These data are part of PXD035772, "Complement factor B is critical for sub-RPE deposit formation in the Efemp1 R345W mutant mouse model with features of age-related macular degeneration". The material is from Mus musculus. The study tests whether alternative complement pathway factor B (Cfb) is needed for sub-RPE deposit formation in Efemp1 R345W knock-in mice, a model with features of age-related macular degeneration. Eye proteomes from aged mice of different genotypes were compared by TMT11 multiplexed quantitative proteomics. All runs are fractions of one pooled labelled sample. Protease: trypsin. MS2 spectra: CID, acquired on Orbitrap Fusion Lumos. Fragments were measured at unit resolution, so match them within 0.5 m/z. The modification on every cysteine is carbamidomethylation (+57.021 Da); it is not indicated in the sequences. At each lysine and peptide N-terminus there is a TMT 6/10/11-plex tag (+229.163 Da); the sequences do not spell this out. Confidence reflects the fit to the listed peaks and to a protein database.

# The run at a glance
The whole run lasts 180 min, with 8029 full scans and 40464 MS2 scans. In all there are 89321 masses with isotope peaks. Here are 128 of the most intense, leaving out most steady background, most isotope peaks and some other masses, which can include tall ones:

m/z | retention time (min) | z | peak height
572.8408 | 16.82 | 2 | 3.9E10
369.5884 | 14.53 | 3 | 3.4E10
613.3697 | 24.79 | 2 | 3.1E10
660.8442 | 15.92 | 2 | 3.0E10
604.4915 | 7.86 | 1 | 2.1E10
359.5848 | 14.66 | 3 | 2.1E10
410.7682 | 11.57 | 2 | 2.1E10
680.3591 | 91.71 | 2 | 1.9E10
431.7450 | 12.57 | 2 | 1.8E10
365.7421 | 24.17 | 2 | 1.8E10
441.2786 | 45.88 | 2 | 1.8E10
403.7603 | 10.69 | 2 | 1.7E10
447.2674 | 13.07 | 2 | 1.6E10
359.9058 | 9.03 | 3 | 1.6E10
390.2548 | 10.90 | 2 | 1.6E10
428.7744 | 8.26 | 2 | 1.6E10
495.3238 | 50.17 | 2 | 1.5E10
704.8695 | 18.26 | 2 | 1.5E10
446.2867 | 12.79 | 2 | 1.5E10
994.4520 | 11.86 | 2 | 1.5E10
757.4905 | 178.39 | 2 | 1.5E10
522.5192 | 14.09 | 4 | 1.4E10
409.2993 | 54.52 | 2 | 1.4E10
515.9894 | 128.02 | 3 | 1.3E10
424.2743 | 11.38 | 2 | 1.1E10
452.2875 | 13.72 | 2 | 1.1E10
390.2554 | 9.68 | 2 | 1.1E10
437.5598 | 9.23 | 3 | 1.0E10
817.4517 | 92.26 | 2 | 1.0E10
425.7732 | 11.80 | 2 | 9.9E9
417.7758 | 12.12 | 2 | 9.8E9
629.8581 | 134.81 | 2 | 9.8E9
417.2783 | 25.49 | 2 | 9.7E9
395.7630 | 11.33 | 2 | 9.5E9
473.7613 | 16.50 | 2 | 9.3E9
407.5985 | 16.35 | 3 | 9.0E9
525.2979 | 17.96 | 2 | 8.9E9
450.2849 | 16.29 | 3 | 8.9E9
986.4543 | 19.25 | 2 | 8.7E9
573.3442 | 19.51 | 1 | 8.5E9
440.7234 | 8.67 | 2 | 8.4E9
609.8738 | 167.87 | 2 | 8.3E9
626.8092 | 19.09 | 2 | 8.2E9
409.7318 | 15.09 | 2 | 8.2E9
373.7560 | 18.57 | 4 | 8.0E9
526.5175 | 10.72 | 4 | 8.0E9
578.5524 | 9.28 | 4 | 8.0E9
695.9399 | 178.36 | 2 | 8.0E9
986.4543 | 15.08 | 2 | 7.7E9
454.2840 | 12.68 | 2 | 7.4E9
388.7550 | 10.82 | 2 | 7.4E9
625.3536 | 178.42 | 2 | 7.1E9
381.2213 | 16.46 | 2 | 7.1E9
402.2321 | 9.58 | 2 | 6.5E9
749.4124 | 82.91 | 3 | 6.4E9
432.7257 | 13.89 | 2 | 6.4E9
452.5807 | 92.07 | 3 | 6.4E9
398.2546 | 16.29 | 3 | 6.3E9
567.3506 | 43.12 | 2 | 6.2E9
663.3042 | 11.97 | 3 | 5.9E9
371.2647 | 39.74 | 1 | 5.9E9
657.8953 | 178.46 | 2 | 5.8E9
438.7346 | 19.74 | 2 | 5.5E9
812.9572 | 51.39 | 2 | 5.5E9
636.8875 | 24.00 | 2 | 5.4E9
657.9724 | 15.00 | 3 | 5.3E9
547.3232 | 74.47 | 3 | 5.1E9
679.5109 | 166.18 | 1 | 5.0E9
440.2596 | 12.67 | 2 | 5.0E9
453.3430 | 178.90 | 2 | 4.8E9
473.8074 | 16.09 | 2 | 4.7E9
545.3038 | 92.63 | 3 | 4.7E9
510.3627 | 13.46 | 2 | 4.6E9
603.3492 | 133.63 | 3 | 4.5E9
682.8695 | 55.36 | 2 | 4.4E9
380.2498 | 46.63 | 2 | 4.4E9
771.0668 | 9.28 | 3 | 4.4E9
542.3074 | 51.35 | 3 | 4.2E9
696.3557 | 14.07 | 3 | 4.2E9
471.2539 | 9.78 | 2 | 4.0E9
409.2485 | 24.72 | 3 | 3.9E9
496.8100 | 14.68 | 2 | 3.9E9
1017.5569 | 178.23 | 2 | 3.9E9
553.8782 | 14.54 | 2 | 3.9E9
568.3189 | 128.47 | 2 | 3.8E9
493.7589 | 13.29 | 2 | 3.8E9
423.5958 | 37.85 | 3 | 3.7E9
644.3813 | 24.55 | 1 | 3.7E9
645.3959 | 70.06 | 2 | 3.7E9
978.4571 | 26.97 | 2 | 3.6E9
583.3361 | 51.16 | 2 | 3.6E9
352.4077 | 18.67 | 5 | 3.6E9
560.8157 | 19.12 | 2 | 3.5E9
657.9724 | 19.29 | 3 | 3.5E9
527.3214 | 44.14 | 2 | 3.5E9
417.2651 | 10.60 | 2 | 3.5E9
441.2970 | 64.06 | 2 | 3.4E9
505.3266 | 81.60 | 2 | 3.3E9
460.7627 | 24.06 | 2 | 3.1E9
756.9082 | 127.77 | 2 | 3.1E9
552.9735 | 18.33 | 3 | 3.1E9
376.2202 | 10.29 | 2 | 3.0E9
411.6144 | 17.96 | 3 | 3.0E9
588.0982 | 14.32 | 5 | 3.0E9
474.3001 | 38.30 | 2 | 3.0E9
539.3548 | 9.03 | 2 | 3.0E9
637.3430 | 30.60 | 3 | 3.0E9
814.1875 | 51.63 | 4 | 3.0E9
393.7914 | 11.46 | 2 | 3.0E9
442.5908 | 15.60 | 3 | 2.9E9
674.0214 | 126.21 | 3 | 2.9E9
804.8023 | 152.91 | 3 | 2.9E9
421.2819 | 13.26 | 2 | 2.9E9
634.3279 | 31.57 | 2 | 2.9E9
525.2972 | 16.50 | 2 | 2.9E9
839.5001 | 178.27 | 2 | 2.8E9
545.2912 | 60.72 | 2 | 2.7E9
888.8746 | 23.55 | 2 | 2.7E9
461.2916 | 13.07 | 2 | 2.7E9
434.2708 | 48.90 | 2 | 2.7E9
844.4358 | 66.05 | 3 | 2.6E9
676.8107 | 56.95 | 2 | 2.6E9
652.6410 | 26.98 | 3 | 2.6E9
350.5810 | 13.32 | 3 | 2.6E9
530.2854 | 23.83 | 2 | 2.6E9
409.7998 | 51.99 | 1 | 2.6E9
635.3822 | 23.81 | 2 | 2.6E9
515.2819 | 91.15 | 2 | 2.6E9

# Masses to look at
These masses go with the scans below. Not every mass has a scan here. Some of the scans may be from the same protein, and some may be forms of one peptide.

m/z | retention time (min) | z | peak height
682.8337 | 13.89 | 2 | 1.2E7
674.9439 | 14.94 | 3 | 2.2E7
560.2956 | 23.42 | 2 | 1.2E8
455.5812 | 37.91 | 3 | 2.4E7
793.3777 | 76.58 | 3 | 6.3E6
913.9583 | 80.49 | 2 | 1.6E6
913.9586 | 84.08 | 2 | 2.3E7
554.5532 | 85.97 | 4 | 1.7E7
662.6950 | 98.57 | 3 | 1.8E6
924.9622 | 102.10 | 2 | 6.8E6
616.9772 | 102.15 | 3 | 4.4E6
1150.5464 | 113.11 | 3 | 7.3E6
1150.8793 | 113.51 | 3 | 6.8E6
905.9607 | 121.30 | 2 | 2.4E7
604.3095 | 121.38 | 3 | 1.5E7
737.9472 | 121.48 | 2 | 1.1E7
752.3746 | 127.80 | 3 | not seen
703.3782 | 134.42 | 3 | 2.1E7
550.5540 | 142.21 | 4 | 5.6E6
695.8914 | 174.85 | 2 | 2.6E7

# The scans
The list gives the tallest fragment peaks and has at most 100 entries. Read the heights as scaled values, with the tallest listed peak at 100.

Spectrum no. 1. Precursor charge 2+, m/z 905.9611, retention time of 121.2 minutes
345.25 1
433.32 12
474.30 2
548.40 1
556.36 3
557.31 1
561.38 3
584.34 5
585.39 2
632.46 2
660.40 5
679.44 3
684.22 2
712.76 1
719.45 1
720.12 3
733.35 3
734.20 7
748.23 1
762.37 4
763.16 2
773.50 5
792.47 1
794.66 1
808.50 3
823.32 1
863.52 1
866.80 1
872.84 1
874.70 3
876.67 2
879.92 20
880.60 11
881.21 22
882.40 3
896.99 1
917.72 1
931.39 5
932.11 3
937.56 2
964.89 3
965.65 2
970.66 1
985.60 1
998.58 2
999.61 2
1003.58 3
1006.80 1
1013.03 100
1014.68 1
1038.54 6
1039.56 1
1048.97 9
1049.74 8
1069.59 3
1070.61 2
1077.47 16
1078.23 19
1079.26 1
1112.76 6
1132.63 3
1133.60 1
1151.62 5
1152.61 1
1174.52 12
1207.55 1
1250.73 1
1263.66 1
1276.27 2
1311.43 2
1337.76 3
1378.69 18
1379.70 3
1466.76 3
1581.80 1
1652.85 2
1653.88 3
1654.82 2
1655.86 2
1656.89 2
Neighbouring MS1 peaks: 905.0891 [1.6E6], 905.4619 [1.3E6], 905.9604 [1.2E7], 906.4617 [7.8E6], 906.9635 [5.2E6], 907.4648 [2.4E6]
Marked peaks: 433.32 -> y2, 548.40 -> y3, 679.44 -> y4, 808.50 -> y5, 1038.54 -> y7, 1151.62 -> y8, 1337.76 -> y10, 1466.76 -> y11, 474.30 -> b2, 561.38 -> b3, 660.40 -> b4, 773.50 -> b5, 874.70 -> b6, 1003.58 -> b7, 1132.63 -> b8, 1263.66 -> b9, 1378.69 -> b10, 1039.56 -> y7 isotope, 1152.61 -> y8 isotope, 1379.70 -> b10 isotope
Shortlist:
* DESVITEEMN[Deamidated]GK	confident, 99%
Source protein: Band 4.1-like protein 2 (Epb41l2, O70318)

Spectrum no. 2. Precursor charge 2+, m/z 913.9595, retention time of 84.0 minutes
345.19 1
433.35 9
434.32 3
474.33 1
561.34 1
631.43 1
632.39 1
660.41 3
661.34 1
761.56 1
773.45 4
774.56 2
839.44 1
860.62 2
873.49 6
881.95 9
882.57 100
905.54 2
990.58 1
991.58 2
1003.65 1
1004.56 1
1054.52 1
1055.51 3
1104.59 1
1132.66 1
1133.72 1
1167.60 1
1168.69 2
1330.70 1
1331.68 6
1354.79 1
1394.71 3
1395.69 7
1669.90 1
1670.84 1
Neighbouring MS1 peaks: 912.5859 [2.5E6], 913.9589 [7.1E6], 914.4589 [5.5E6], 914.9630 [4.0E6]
Compared with scan 1, the neutral mass is about 16.00 Da heavier. The peaks in common include scan 1's b2, b3, b4, b5, b8 and y2. Moved by the same mass: scan 1's b10 to 1394.71.
Marked peaks: 433.35 -> y2, 474.33 -> b2, 561.34 -> b3, 660.41 -> b4, 773.45 -> b5, 1132.66 -> b8, 1394.71 -> b10, 434.32 -> y2 isotope, 661.34 -> b4 isotope, 774.56 -> b5 isotope
Shortlist:
* DESVITEEM[Oxidation]N[Deamidated]GK	fairly confident, 85%
Source protein: Band 4.1-like protein 2 (Epb41l2, O70318)

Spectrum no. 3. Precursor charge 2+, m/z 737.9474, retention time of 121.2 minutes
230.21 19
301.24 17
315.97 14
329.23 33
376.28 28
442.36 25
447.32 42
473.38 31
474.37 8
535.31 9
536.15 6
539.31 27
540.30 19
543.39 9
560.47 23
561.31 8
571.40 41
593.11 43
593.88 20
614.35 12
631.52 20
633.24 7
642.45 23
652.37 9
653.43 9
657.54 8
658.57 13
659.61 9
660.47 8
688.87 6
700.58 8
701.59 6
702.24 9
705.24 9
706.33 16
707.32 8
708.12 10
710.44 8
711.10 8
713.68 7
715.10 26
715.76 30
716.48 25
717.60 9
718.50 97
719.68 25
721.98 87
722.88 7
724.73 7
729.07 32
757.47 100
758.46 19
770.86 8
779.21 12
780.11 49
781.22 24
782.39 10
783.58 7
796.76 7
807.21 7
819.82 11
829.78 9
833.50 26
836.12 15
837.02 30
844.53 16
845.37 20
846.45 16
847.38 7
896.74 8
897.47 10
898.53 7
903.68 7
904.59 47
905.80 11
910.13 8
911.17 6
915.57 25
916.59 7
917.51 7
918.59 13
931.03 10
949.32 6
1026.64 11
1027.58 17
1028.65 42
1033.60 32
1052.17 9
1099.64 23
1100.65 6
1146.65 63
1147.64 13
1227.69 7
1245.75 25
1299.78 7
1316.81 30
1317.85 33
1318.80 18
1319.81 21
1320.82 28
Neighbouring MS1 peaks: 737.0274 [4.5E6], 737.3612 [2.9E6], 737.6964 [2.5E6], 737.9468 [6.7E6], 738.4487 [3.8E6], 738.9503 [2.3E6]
Marked peaks: 376.28 -> y1, 447.32 -> y2, 560.47 -> y3, 631.52 -> y4, 718.50 -> y5, 833.50 -> y6, 904.59 -> y7, 1033.60 -> y8, 1146.65 -> y9, 329.23 -> b1, 442.36 -> b2, 571.40 -> b3, 642.45 -> b4, 757.47 -> b5, 844.53 -> b6, 915.57 -> b7, 1028.65 -> b8, 1099.64 -> b9, 700.58 -> y5-H2O, 897.47 -> b7-H2O, 301.24 -> a1, 543.39 -> a3 or y3-NH3, 614.35 -> a4 or y4-NH3, 729.07 -> prec-H2O 2+, 561.31 -> y3 isotope, 719.68 -> y5 isotope, 758.46 -> b5 isotope, 916.59 -> b7 isotope, 1100.65 -> b9 isotope, 1147.64 -> y9 isotope
Shortlist:
* VLEADSAIAK	confident, 99%
Source protein: Periplakin (Ppl, Q9R269)

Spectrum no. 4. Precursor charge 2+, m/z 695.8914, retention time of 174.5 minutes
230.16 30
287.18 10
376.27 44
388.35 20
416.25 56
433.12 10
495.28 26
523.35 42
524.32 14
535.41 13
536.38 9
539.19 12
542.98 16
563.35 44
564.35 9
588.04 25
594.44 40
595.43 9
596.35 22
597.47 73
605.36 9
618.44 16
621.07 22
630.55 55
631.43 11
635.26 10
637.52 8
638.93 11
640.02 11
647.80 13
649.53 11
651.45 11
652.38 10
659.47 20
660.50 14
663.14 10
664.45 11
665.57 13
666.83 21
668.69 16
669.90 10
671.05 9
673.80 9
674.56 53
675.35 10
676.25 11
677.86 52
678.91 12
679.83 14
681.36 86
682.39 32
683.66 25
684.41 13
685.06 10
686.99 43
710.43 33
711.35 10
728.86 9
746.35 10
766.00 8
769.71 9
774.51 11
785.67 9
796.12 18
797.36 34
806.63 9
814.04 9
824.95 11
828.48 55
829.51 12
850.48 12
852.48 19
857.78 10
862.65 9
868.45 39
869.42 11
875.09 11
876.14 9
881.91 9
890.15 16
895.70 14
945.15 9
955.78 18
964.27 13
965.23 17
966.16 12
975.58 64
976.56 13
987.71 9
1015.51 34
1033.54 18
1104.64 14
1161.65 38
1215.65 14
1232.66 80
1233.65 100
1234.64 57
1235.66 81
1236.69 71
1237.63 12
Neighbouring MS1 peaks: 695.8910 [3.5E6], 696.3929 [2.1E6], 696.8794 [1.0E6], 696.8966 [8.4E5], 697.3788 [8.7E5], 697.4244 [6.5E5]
Marked peaks: 376.27 -> y1, 523.35 -> y2, 594.44 -> y3, 681.36 -> y4, 828.48 -> y5, 975.58 -> y6, 1104.64 -> y7, 287.18 -> b1, 416.25 -> b2, 563.35 -> b3, 710.43 -> b4, 797.36 -> b5, 868.45 -> b6, 1015.51 -> b7, 850.48 -> b6-H2O, 388.35 -> a2, 535.41 -> a3, 686.99 -> prec-H2O 2+, 524.32 -> y2 isotope, 564.35 -> b3 isotope, 595.43 -> y3 isotope, 682.39 -> y4 isotope, 711.35 -> b4 isotope, 829.51 -> y5 isotope, 869.42 -> b6 isotope, 976.56 -> y6 isotope
Shortlist:
* GEFFSAFK	confident, 99%
Source protein: Xanthine dehydrogenase/oxidase (Xdh, Q00519)

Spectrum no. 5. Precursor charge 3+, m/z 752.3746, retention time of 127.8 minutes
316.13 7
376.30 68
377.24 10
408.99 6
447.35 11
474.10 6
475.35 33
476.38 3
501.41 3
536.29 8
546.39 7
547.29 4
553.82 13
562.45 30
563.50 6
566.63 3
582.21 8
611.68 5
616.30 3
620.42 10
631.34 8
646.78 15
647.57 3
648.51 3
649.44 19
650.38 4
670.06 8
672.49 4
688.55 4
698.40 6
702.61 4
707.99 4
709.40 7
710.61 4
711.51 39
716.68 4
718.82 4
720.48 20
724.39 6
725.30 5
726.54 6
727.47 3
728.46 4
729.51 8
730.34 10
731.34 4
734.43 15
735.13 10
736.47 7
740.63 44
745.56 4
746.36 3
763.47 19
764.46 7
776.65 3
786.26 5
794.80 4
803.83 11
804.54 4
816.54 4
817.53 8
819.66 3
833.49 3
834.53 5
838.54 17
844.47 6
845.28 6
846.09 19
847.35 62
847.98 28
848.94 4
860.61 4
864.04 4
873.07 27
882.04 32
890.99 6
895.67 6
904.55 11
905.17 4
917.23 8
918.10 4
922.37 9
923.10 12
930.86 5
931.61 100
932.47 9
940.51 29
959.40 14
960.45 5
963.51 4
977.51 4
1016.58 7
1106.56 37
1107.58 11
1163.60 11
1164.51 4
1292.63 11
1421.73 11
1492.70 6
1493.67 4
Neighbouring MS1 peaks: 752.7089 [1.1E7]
Marked peaks: 376.30 -> y1, 475.35 -> y2, 562.45 -> y3, 649.44 -> y4, 763.47 -> y5, 834.53 -> y6, 963.51 -> y7, 616.30 -> b3, 729.51 -> b4, 844.47 -> b5, 959.40 -> b6, 1106.56 -> b7, 553.82 -> b7 2+, 1163.60 -> b8, 1292.63 -> b9, 646.78 -> b9 2+, 1421.73 -> b10, 711.51 -> b10 2+, 1492.70 -> b11, 803.83 -> b12 2+, 847.35 -> b13 2+, 890.99 -> b14 2+, 745.56 -> y5-H2O, 817.53 -> y6-NH3, 838.54 -> b13-H2O 2+, 882.04 -> b14-H2O 2+, 931.61 -> b15-H2O 2+, 377.24 -> y1 isotope, 476.38 -> y2 isotope, 563.50 -> y3 isotope, 650.38 -> y4 isotope, 764.46 -> y5 isotope, 960.45 -> b6 isotope, 1107.58 -> b7 isotope, 1164.51 -> b8 isotope, 1493.67 -> b11 isotope
Shortlist:
* EQELDDFGEEANSSVK	confident, 99%
Source protein: ATP-binding cassette sub-family A member 9 (Abca9, Q8K449)

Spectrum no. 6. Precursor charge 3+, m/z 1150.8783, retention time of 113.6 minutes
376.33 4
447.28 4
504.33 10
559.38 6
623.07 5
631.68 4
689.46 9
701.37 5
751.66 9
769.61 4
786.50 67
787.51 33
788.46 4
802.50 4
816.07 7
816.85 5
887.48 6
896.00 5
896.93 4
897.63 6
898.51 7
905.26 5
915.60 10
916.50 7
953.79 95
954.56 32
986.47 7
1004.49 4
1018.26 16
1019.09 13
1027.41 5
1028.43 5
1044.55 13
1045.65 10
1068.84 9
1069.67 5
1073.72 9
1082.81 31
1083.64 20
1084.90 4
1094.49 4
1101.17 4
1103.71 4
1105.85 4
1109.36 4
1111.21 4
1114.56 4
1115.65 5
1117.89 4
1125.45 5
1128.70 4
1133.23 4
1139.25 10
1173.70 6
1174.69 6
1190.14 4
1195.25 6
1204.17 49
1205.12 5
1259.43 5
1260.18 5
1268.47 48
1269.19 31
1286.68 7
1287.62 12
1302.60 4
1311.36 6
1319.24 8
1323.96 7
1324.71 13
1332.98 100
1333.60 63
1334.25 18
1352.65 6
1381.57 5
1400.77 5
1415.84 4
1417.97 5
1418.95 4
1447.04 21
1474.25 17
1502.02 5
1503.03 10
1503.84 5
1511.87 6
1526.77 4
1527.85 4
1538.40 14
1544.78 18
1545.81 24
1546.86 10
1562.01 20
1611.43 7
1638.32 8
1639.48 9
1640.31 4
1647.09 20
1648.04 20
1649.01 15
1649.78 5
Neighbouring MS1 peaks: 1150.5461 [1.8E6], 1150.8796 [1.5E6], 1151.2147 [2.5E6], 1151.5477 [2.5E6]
Marked peaks: 376.33 -> y1, 447.28 -> y2, 504.33 -> y3, 689.46 -> y5, 786.50 -> y6, 915.60 -> y7, 1044.55 -> y8, 1173.70 -> y9, 1286.68 -> y10, 1415.84 -> y11, 1544.78 -> y12, 1311.36 -> y20 2+, 1447.04 -> y23 2+, 1562.01 -> y25 2+, 559.38 -> b3, 986.47 -> b7, 1115.65 -> b8, 953.79 -> b14 2+, 1018.26 -> b15 2+, 1082.81 -> b16 2+, 1204.17 -> b18 2+, 1268.47 -> b19 2+, 1332.98 -> b20 2+, 1381.57 -> b21 2+, 1474.25 -> b23 2+, 1538.40 -> b25 2+, 898.51 -> y7-NH3, 1526.77 -> y12-H2O, 787.51 -> y6 isotope, 916.50 -> y7 isotope, 1045.65 -> y8 isotope, 1527.85 -> y12-H2O isotope
Shortlist:
* VTEGTIREEQ[Deamidated]EECDEELEEEPGQGAK	leaning, 75%
Source protein: Band 4.1-like protein 2 (Epb41l2, O70318), if the peptide is right

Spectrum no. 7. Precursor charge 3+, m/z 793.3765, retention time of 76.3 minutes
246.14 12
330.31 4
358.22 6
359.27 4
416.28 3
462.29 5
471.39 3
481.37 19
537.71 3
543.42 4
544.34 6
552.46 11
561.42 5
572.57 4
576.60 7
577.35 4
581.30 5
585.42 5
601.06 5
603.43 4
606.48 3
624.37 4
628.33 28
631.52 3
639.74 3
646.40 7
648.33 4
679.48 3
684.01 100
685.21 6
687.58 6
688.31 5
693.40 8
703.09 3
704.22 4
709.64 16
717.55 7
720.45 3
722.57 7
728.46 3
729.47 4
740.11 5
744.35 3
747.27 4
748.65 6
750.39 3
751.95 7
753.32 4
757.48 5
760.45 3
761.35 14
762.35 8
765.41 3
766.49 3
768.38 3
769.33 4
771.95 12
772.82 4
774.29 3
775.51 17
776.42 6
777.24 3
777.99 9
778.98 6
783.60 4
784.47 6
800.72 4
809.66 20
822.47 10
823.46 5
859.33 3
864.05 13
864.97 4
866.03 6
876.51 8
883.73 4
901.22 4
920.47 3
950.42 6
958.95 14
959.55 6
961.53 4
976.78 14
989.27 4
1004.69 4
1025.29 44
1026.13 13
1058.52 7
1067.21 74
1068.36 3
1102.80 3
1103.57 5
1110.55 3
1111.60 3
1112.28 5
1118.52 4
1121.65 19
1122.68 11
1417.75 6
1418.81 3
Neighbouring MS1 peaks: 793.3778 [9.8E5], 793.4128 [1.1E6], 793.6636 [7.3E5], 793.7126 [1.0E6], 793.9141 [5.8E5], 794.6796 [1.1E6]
Marked peaks: 246.14 -> y2, 462.29 -> y4, 648.33 -> y6, 761.35 -> y7, 876.51 -> y8, 1118.52 -> y10, 1417.75 -> y13, 709.64 -> y13 2+, 961.53 -> b6, 481.37 -> b6 2+, 809.66 -> b12 2+, 958.95 -> b15 2+, 1067.21 -> b17 2+, 762.35 -> y7 isotope, 1418.81 -> y13 isotope
Shortlist:
* GDRCQDLSVNQDLADTDAR	confident, 99%
Source protein: Annexin A1 (Anxa1, P10107)

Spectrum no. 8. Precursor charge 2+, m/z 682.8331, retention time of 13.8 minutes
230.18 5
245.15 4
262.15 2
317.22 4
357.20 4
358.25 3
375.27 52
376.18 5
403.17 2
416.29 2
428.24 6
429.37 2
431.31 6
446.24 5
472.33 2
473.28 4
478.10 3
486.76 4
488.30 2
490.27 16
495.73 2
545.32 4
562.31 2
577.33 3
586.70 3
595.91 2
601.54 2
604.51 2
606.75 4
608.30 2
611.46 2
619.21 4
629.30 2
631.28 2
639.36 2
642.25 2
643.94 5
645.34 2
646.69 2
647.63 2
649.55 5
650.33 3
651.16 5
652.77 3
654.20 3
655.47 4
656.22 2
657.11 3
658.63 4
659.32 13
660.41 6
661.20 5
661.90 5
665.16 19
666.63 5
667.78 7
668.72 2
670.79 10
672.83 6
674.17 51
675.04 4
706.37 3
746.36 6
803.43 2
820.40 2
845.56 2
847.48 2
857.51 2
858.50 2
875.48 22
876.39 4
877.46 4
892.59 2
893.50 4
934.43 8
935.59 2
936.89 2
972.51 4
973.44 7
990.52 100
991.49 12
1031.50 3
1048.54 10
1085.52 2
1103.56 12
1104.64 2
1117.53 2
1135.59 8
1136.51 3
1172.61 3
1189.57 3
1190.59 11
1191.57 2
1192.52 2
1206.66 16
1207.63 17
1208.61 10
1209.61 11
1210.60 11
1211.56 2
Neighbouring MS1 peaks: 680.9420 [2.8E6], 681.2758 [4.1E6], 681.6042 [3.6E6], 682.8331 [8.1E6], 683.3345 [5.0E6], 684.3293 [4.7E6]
Marked peaks: 262.15 -> y2, 375.27 -> y3, 490.27 -> y4, 706.37 -> y6, 820.40 -> y7, 877.46 -> y8, 934.43 -> y9, 1048.54 -> y10, 317.22 -> b1, 431.31 -> b2, 488.30 -> b3, 545.32 -> b4, 659.32 -> b5, 746.36 -> b6, 875.48 -> b7, 990.52 -> b8, 1103.56 -> b9, 1190.59 -> b10, 245.15 -> y2-NH3, 472.33 -> y4-H2O, 473.28 -> y4-NH3, 803.43 -> y7-NH3, 1031.50 -> y10-NH3, 972.51 -> b8-H2O, 973.44 -> b8-NH3, 1172.61 -> b10-H2O, 674.17 -> prec-H2O 2+, 376.18 -> y3 isotope, 660.41 -> b5 isotope, 876.39 -> b7 isotope, 935.59 -> y9 isotope, 991.49 -> b8 isotope, 1104.64 -> b9 isotope, 1191.57 -> b10 isotope
Shortlist:
* SNGGNSEDLSR	confident, 99%
Source protein: Xanthine dehydrogenase/oxidase (Xdh, Q00519)

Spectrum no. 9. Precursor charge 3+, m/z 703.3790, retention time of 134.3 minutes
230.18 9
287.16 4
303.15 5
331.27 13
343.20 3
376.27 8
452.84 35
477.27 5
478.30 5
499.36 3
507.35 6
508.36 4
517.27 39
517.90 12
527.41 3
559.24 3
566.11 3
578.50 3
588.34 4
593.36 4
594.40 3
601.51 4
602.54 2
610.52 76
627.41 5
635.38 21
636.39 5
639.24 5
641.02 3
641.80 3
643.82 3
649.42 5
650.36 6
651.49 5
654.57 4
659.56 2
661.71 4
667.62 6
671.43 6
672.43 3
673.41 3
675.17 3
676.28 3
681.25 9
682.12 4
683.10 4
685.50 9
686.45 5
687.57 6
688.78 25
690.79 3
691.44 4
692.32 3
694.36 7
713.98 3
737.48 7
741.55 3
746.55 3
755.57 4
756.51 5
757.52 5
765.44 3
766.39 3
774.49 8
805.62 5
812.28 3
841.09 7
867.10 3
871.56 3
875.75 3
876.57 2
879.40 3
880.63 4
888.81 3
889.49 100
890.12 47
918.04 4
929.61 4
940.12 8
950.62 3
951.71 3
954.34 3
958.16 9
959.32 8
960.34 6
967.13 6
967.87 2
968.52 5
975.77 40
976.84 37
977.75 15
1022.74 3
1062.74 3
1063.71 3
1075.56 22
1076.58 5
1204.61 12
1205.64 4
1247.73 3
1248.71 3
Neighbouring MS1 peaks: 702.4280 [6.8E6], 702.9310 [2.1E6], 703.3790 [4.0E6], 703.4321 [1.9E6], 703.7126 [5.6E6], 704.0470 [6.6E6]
Marked peaks: 376.27 -> y1, 507.35 -> y2, 635.38 -> y4, 452.84 -> y6 2+, 517.27 -> y7 2+, 610.52 -> y9 2+, 331.27 -> b1, 499.36 -> b3, 627.41 -> b4, 1075.56 -> b8, 1204.61 -> b9, 889.49 -> b6 or y14 2+, 636.39 -> y4 isotope, 1076.58 -> b8 isotope, 1205.64 -> b9 isotope
Shortlist:
* TPAQFDADELRGAMK	confident, 99%
Source protein: Annexin A1 (Anxa1, P10107)

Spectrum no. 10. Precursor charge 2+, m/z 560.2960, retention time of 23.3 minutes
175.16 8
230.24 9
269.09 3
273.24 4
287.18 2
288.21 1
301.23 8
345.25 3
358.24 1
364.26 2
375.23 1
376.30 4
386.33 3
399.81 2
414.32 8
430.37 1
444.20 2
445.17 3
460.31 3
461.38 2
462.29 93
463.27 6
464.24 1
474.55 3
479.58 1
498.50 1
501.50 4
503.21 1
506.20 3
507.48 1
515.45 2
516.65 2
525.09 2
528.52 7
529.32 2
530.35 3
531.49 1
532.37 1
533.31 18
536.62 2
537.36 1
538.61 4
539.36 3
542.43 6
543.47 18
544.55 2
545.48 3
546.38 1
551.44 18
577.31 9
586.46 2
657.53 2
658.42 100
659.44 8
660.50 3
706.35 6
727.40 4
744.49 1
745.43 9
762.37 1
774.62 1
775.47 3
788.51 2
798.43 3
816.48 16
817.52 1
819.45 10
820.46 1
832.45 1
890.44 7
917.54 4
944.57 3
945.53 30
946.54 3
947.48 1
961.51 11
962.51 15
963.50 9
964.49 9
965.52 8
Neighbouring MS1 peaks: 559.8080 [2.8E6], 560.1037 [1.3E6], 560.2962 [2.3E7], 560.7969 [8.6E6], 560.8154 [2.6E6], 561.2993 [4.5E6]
Marked peaks: 175.16 -> y1, 462.29 -> y4, 577.31 -> y5, 706.35 -> y6, 819.45 -> y7, 301.23 -> b1, 414.32 -> b2, 543.47 -> b3, 658.42 -> b4, 745.43 -> b5, 816.48 -> b6, 945.53 -> b7, 287.18 -> y2-NH3, 445.17 -> y4-NH3, 727.40 -> b5-H2O, 798.43 -> b6-H2O, 273.24 -> a1, 386.33 -> a2, 515.45 -> a3, 917.54 -> a7, 551.44 -> prec-H2O 2+, 463.27 -> y4 isotope, 544.55 -> b3 isotope, 659.44 -> b4 isotope, 817.52 -> b6 isotope, 820.46 -> y7 isotope, 946.54 -> b7 isotope
Shortlist:
* AIEDSAER	confident, 99%
Source protein: Periplakin (Ppl, Q9R269)

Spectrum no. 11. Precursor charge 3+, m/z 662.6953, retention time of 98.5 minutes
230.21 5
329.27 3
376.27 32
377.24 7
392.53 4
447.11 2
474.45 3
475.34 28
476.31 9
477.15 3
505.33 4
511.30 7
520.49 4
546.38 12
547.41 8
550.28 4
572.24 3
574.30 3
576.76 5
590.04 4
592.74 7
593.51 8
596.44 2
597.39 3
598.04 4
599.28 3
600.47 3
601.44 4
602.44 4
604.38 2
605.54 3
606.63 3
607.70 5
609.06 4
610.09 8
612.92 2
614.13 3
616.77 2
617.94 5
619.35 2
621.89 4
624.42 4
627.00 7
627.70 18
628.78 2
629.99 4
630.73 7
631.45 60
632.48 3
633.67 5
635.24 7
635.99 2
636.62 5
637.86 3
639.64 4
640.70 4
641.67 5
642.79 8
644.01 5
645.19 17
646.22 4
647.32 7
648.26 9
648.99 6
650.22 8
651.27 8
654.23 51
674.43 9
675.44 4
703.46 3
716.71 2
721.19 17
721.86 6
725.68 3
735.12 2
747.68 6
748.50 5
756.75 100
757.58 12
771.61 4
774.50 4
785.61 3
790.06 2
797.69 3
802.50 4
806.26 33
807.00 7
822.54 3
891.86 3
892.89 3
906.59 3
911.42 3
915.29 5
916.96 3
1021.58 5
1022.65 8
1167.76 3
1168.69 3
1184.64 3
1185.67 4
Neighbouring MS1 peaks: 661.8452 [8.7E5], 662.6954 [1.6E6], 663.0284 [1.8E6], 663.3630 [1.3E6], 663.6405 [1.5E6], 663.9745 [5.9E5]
Marked peaks: 376.27 -> y1, 475.34 -> y2, 546.38 -> y3, 674.43 -> y4, 802.50 -> y5, 329.27 -> b1, 1021.58 -> b7, 1184.64 -> b8, 721.19 -> b10 2+, 756.75 -> b11 2+, 806.26 -> b12 2+, 648.26 -> b9-H2O 2+ or b9-NH3 2+, 377.24 -> y1 isotope, 476.31 -> y2 isotope, 675.44 -> y4 isotope
Shortlist:
* VYADSQQYQQAVK	fairly confident, 90%
Source protein: Periplakin (Ppl, Q9R269)

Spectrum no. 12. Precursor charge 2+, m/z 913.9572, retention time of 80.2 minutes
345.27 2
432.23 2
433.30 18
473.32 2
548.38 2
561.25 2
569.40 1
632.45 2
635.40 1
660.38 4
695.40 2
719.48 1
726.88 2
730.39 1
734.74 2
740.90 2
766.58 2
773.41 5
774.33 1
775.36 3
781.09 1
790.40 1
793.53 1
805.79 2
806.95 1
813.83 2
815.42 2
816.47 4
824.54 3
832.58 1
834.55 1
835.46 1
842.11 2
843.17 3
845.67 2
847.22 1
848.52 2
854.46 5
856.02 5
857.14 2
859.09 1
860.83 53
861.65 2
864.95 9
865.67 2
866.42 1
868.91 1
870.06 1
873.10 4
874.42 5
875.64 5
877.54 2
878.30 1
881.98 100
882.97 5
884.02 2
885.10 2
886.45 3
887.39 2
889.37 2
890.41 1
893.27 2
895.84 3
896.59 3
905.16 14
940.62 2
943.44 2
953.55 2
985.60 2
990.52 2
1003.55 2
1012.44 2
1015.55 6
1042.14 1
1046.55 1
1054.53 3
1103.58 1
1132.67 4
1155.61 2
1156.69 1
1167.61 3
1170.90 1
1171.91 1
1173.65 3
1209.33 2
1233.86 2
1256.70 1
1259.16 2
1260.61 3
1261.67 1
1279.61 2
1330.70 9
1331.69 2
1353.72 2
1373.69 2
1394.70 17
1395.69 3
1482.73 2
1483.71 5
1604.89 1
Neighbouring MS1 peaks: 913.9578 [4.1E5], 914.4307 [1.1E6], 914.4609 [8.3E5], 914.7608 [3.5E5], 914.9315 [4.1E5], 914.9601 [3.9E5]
The same precursor as scan 2, but 4 min earlier. Recurring here: scan 2's b3, b4, b5, b8, b10 and y2.
Marked peaks: 433.30 -> y2, 548.38 -> y3, 824.54 -> y5, 1054.53 -> y7, 1167.61 -> y8, 1482.73 -> y11, 345.27 -> b1, 561.25 -> b3, 660.38 -> b4, 773.41 -> b5, 874.42 -> b6, 1003.55 -> b7, 1132.67 -> b8, 1394.70 -> b10, 985.60 -> b7-H2O, 905.16 -> prec-H2O 2+, 774.33 -> b5 isotope, 1395.69 -> b10 isotope
Shortlist:
* DESVITEEM[Oxidation]N[Deamidated]GK	confident, 99%
Source protein: Band 4.1-like protein 2 (Epb41l2, O70318)

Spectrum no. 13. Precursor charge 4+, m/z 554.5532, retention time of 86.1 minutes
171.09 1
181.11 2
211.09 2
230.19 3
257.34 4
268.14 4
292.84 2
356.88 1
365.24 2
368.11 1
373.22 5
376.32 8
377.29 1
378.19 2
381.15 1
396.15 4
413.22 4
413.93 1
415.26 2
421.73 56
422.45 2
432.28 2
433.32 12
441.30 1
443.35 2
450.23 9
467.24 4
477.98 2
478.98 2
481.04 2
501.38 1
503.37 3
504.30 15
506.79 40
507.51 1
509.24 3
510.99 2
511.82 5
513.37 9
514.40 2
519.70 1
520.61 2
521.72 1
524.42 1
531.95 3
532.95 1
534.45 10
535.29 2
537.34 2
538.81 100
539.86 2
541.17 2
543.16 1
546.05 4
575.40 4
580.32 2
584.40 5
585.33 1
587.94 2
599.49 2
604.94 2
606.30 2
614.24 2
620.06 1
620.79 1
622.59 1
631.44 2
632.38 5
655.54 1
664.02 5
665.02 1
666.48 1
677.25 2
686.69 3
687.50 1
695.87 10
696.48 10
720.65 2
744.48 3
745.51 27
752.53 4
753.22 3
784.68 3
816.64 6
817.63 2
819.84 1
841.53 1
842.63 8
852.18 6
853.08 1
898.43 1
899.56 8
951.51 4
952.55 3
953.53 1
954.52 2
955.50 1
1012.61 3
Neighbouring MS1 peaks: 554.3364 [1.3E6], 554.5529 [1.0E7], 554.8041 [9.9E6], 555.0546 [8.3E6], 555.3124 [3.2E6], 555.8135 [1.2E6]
Marked peaks: 376.32 -> y1, 513.37 -> y2, 584.40 -> y3, 292.84 -> y3 2+, 443.35 -> b5 2+, 695.87 -> b10 2+, 752.53 -> b11 2+, 816.64 -> b12 2+, 377.29 -> y1 isotope, 585.33 -> y3 isotope
Shortlist:
* RQELEAM[Oxidation]ASELQAHK	fairly confident, 90%
Source protein: Periplakin (Ppl, Q9R269)

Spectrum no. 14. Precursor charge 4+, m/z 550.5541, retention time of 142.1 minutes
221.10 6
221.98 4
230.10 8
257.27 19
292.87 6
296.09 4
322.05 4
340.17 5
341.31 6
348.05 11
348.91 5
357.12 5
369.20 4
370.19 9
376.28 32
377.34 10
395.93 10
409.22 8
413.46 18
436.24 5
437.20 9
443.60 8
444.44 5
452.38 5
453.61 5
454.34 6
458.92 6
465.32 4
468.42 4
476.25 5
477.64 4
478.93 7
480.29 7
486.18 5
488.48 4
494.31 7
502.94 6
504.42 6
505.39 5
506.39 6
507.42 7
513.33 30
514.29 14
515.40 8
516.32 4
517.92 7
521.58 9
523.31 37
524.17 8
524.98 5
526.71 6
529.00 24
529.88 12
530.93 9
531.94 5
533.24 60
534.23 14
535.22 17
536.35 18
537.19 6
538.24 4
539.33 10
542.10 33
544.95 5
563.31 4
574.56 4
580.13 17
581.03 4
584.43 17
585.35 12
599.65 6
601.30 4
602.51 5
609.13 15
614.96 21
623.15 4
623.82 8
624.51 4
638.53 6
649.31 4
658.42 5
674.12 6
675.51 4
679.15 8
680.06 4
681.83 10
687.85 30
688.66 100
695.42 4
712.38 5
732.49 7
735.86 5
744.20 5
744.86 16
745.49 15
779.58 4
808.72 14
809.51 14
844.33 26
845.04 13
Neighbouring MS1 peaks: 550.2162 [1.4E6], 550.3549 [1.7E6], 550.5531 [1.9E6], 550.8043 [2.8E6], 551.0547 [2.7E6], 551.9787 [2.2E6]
Compared with scan 13, this peptide measures about 16.00 Da lighter. Shared peaks include that scan's y1, y2 and y3. Moved by the same mass, divided by the ion's charge: scan 13's b10 2+ to 687.85, b11 2+ to 744.86, b12 2+ to 808.72.
Marked peaks: 376.28 -> y1, 513.33 -> y2, 584.43 -> y3, 712.38 -> y4, 413.46 -> y5 2+, 521.58 -> y7 2+, 580.13 -> b8 2+, 687.85 -> b10 2+, 744.86 -> b11 2+, 808.72 -> b12 2+, 844.33 -> b13 2+, 377.34 -> y1 isotope
Shortlist:
* RQELEAMASELQAHK	confident, 99%
Source protein: Periplakin (Ppl, Q9R269)

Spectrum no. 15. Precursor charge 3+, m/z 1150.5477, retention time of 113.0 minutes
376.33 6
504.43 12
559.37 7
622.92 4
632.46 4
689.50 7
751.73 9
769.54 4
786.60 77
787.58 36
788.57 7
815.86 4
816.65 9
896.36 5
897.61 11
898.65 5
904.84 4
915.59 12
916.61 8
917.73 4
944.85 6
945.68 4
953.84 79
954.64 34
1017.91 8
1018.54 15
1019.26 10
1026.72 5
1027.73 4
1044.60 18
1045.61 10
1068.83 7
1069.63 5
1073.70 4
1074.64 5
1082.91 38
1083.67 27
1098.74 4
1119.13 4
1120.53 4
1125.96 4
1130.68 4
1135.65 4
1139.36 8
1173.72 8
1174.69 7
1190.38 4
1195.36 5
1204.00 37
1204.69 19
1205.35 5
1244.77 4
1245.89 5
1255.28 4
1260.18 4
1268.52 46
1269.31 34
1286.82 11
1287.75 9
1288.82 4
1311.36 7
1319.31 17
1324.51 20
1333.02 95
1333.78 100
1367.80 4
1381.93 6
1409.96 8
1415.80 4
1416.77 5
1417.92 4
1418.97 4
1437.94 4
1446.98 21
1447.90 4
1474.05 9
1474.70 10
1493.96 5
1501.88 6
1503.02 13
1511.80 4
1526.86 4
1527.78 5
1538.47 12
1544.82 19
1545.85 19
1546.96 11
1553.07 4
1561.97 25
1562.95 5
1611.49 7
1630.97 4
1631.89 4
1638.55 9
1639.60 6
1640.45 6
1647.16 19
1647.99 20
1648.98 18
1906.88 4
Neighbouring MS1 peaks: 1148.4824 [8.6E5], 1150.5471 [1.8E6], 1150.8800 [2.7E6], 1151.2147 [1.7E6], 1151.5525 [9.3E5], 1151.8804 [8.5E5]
Marked peaks: 376.33 -> y1, 504.43 -> y3, 632.46 -> y4, 689.50 -> y5, 786.60 -> y6, 915.59 -> y7, 1044.60 -> y8, 1173.72 -> y9, 1286.82 -> y10, 1415.80 -> y11, 1544.82 -> y12, 559.37 -> b3, 1244.77 -> b9, 622.92 -> b9 2+, 751.73 -> b11 2+, 1630.97 -> b12, 953.84 -> b14 2+, 1017.91 -> b15 2+, 1082.91 -> b16 2+, 1139.36 -> b17 2+, 1204.00 -> b18 2+, 1268.52 -> b19 2+, 1333.02 -> b20 2+, 1409.96 -> b22 2+, 1474.05 -> b23 2+, 769.54 -> y6-NH3, 897.61 -> y7-H2O, 1526.86 -> y12-H2O, 1527.78 -> y12-NH3, 1098.74 -> b8-NH3, 787.58 -> y6 isotope, 898.65 -> y7-H2O isotope, 916.61 -> y7 isotope, 1045.61 -> y8 isotope, 1174.69 -> y9 isotope, 1287.75 -> y10 isotope, 1545.85 -> y12 isotope, 1631.89 -> b12 isotope
Shortlist:
* VTEGTIREEQEECDEELEEEPGQGAK	confident, 99%
Source protein: Band 4.1-like protein 2 (Epb41l2, O70318)

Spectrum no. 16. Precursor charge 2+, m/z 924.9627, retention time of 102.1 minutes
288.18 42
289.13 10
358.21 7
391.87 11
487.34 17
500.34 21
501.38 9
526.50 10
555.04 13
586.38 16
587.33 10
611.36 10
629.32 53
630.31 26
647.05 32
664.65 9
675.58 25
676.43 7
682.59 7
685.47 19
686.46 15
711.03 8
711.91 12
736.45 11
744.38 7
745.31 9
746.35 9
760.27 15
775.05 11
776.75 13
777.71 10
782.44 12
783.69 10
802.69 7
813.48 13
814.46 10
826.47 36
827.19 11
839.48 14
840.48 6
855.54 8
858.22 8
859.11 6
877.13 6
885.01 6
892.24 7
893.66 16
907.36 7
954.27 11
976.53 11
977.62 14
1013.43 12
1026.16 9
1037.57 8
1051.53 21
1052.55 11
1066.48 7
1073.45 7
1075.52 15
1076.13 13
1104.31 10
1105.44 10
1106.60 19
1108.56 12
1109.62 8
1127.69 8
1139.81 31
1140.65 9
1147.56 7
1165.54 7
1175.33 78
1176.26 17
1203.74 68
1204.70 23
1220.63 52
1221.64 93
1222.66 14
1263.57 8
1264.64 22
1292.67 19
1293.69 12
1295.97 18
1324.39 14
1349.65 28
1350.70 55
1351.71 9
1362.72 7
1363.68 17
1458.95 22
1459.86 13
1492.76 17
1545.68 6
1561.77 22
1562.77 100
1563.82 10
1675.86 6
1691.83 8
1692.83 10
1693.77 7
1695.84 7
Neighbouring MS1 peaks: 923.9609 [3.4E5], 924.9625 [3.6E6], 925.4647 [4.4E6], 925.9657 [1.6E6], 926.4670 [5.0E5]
Marked peaks: 288.18 -> y2, 500.34 -> y4, 629.32 -> y5, 744.38 -> y6, 1263.57 -> y10, 1362.72 -> y11, 746.35 -> y12 2+, 358.21 -> b1, 487.34 -> b2, 586.38 -> b3, 685.47 -> b4, 813.48 -> b5, 976.53 -> b6, 1220.63 -> b8, 1349.65 -> b9, 1561.77 -> b11, 611.36 -> y5-H2O, 1147.56 -> y9-NH3, 501.38 -> y4 isotope, 630.31 -> y5 isotope
Shortlist:
* QEVVQYEDEPDLR	confident, 99%
Source protein: Periplakin (Ppl, Q9R269)

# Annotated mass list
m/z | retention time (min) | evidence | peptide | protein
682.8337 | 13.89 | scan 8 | SNGGNSEDLSR | Xdh
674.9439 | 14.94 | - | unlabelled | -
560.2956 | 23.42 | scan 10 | AIEDSAER | Ppl
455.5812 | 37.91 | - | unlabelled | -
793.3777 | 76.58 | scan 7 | GDRCQDLSVNQDLADTDAR | Anxa1
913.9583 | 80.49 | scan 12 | DESVITEEM[Oxidation]N[Deamidated]GK | Epb41l2
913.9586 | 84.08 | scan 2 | DESVITEEM[Oxidation]N[Deamidated]GK | Epb41l2
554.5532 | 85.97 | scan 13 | RQELEAM[Oxidation]ASELQAHK | Ppl
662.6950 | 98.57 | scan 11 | VYADSQQYQQAVK | Ppl
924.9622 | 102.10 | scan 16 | QEVVQYEDEPDLR | Ppl
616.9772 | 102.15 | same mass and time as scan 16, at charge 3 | QEVVQYEDEPDLR | Ppl
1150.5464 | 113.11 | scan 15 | VTEGTIREEQEECDEELEEEPGQGAK | Epb41l2
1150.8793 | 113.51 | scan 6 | VTEGTIREEQ[Deamidated]EECDEELEEEPGQGAK (uncertain) | Epb41l2, if the peptide is right
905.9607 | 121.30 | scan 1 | DESVITEEMN[Deamidated]GK | Epb41l2
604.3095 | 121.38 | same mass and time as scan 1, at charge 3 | DESVITEEMN[Deamidated]GK | Epb41l2
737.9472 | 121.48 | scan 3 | VLEADSAIAK | Ppl
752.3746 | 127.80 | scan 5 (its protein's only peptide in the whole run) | EQELDDFGEEANSSVK | Abca9 (rests on one peptide)
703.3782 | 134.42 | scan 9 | TPAQFDADELRGAMK | Anxa1
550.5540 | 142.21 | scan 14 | RQELEAMASELQAHK | Ppl
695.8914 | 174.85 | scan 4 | GEFFSAFK | Xdh

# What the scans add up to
- Scans 1, 2, 12 and 15: 2 peptides of Band 4.1-like protein 2 (Epb41l2, O70318). These scans cover residues 684-695 and 744-769 of its 988 residues. Scan 6 may belong here too.
- Scans 3, 10, 11, 13, 14 and 16: 5 peptides of Periplakin (Ppl, Q9R269). These scans cover residues 84-93, 536-543, 650-664, 785-797 and 1352-1364 of its 1755 residues.
- Scans 4 and 8: 2 peptides of Xanthine dehydrogenase/oxidase (Xdh, Q00519). These scans cover residues 417-424 and 868-878 of its 1335 residues.
- Scans 7 and 9: 2 peptides of Annexin A1 (Anxa1, P10107). These scans cover residues 114-128 and 186-204 of its 346 residues.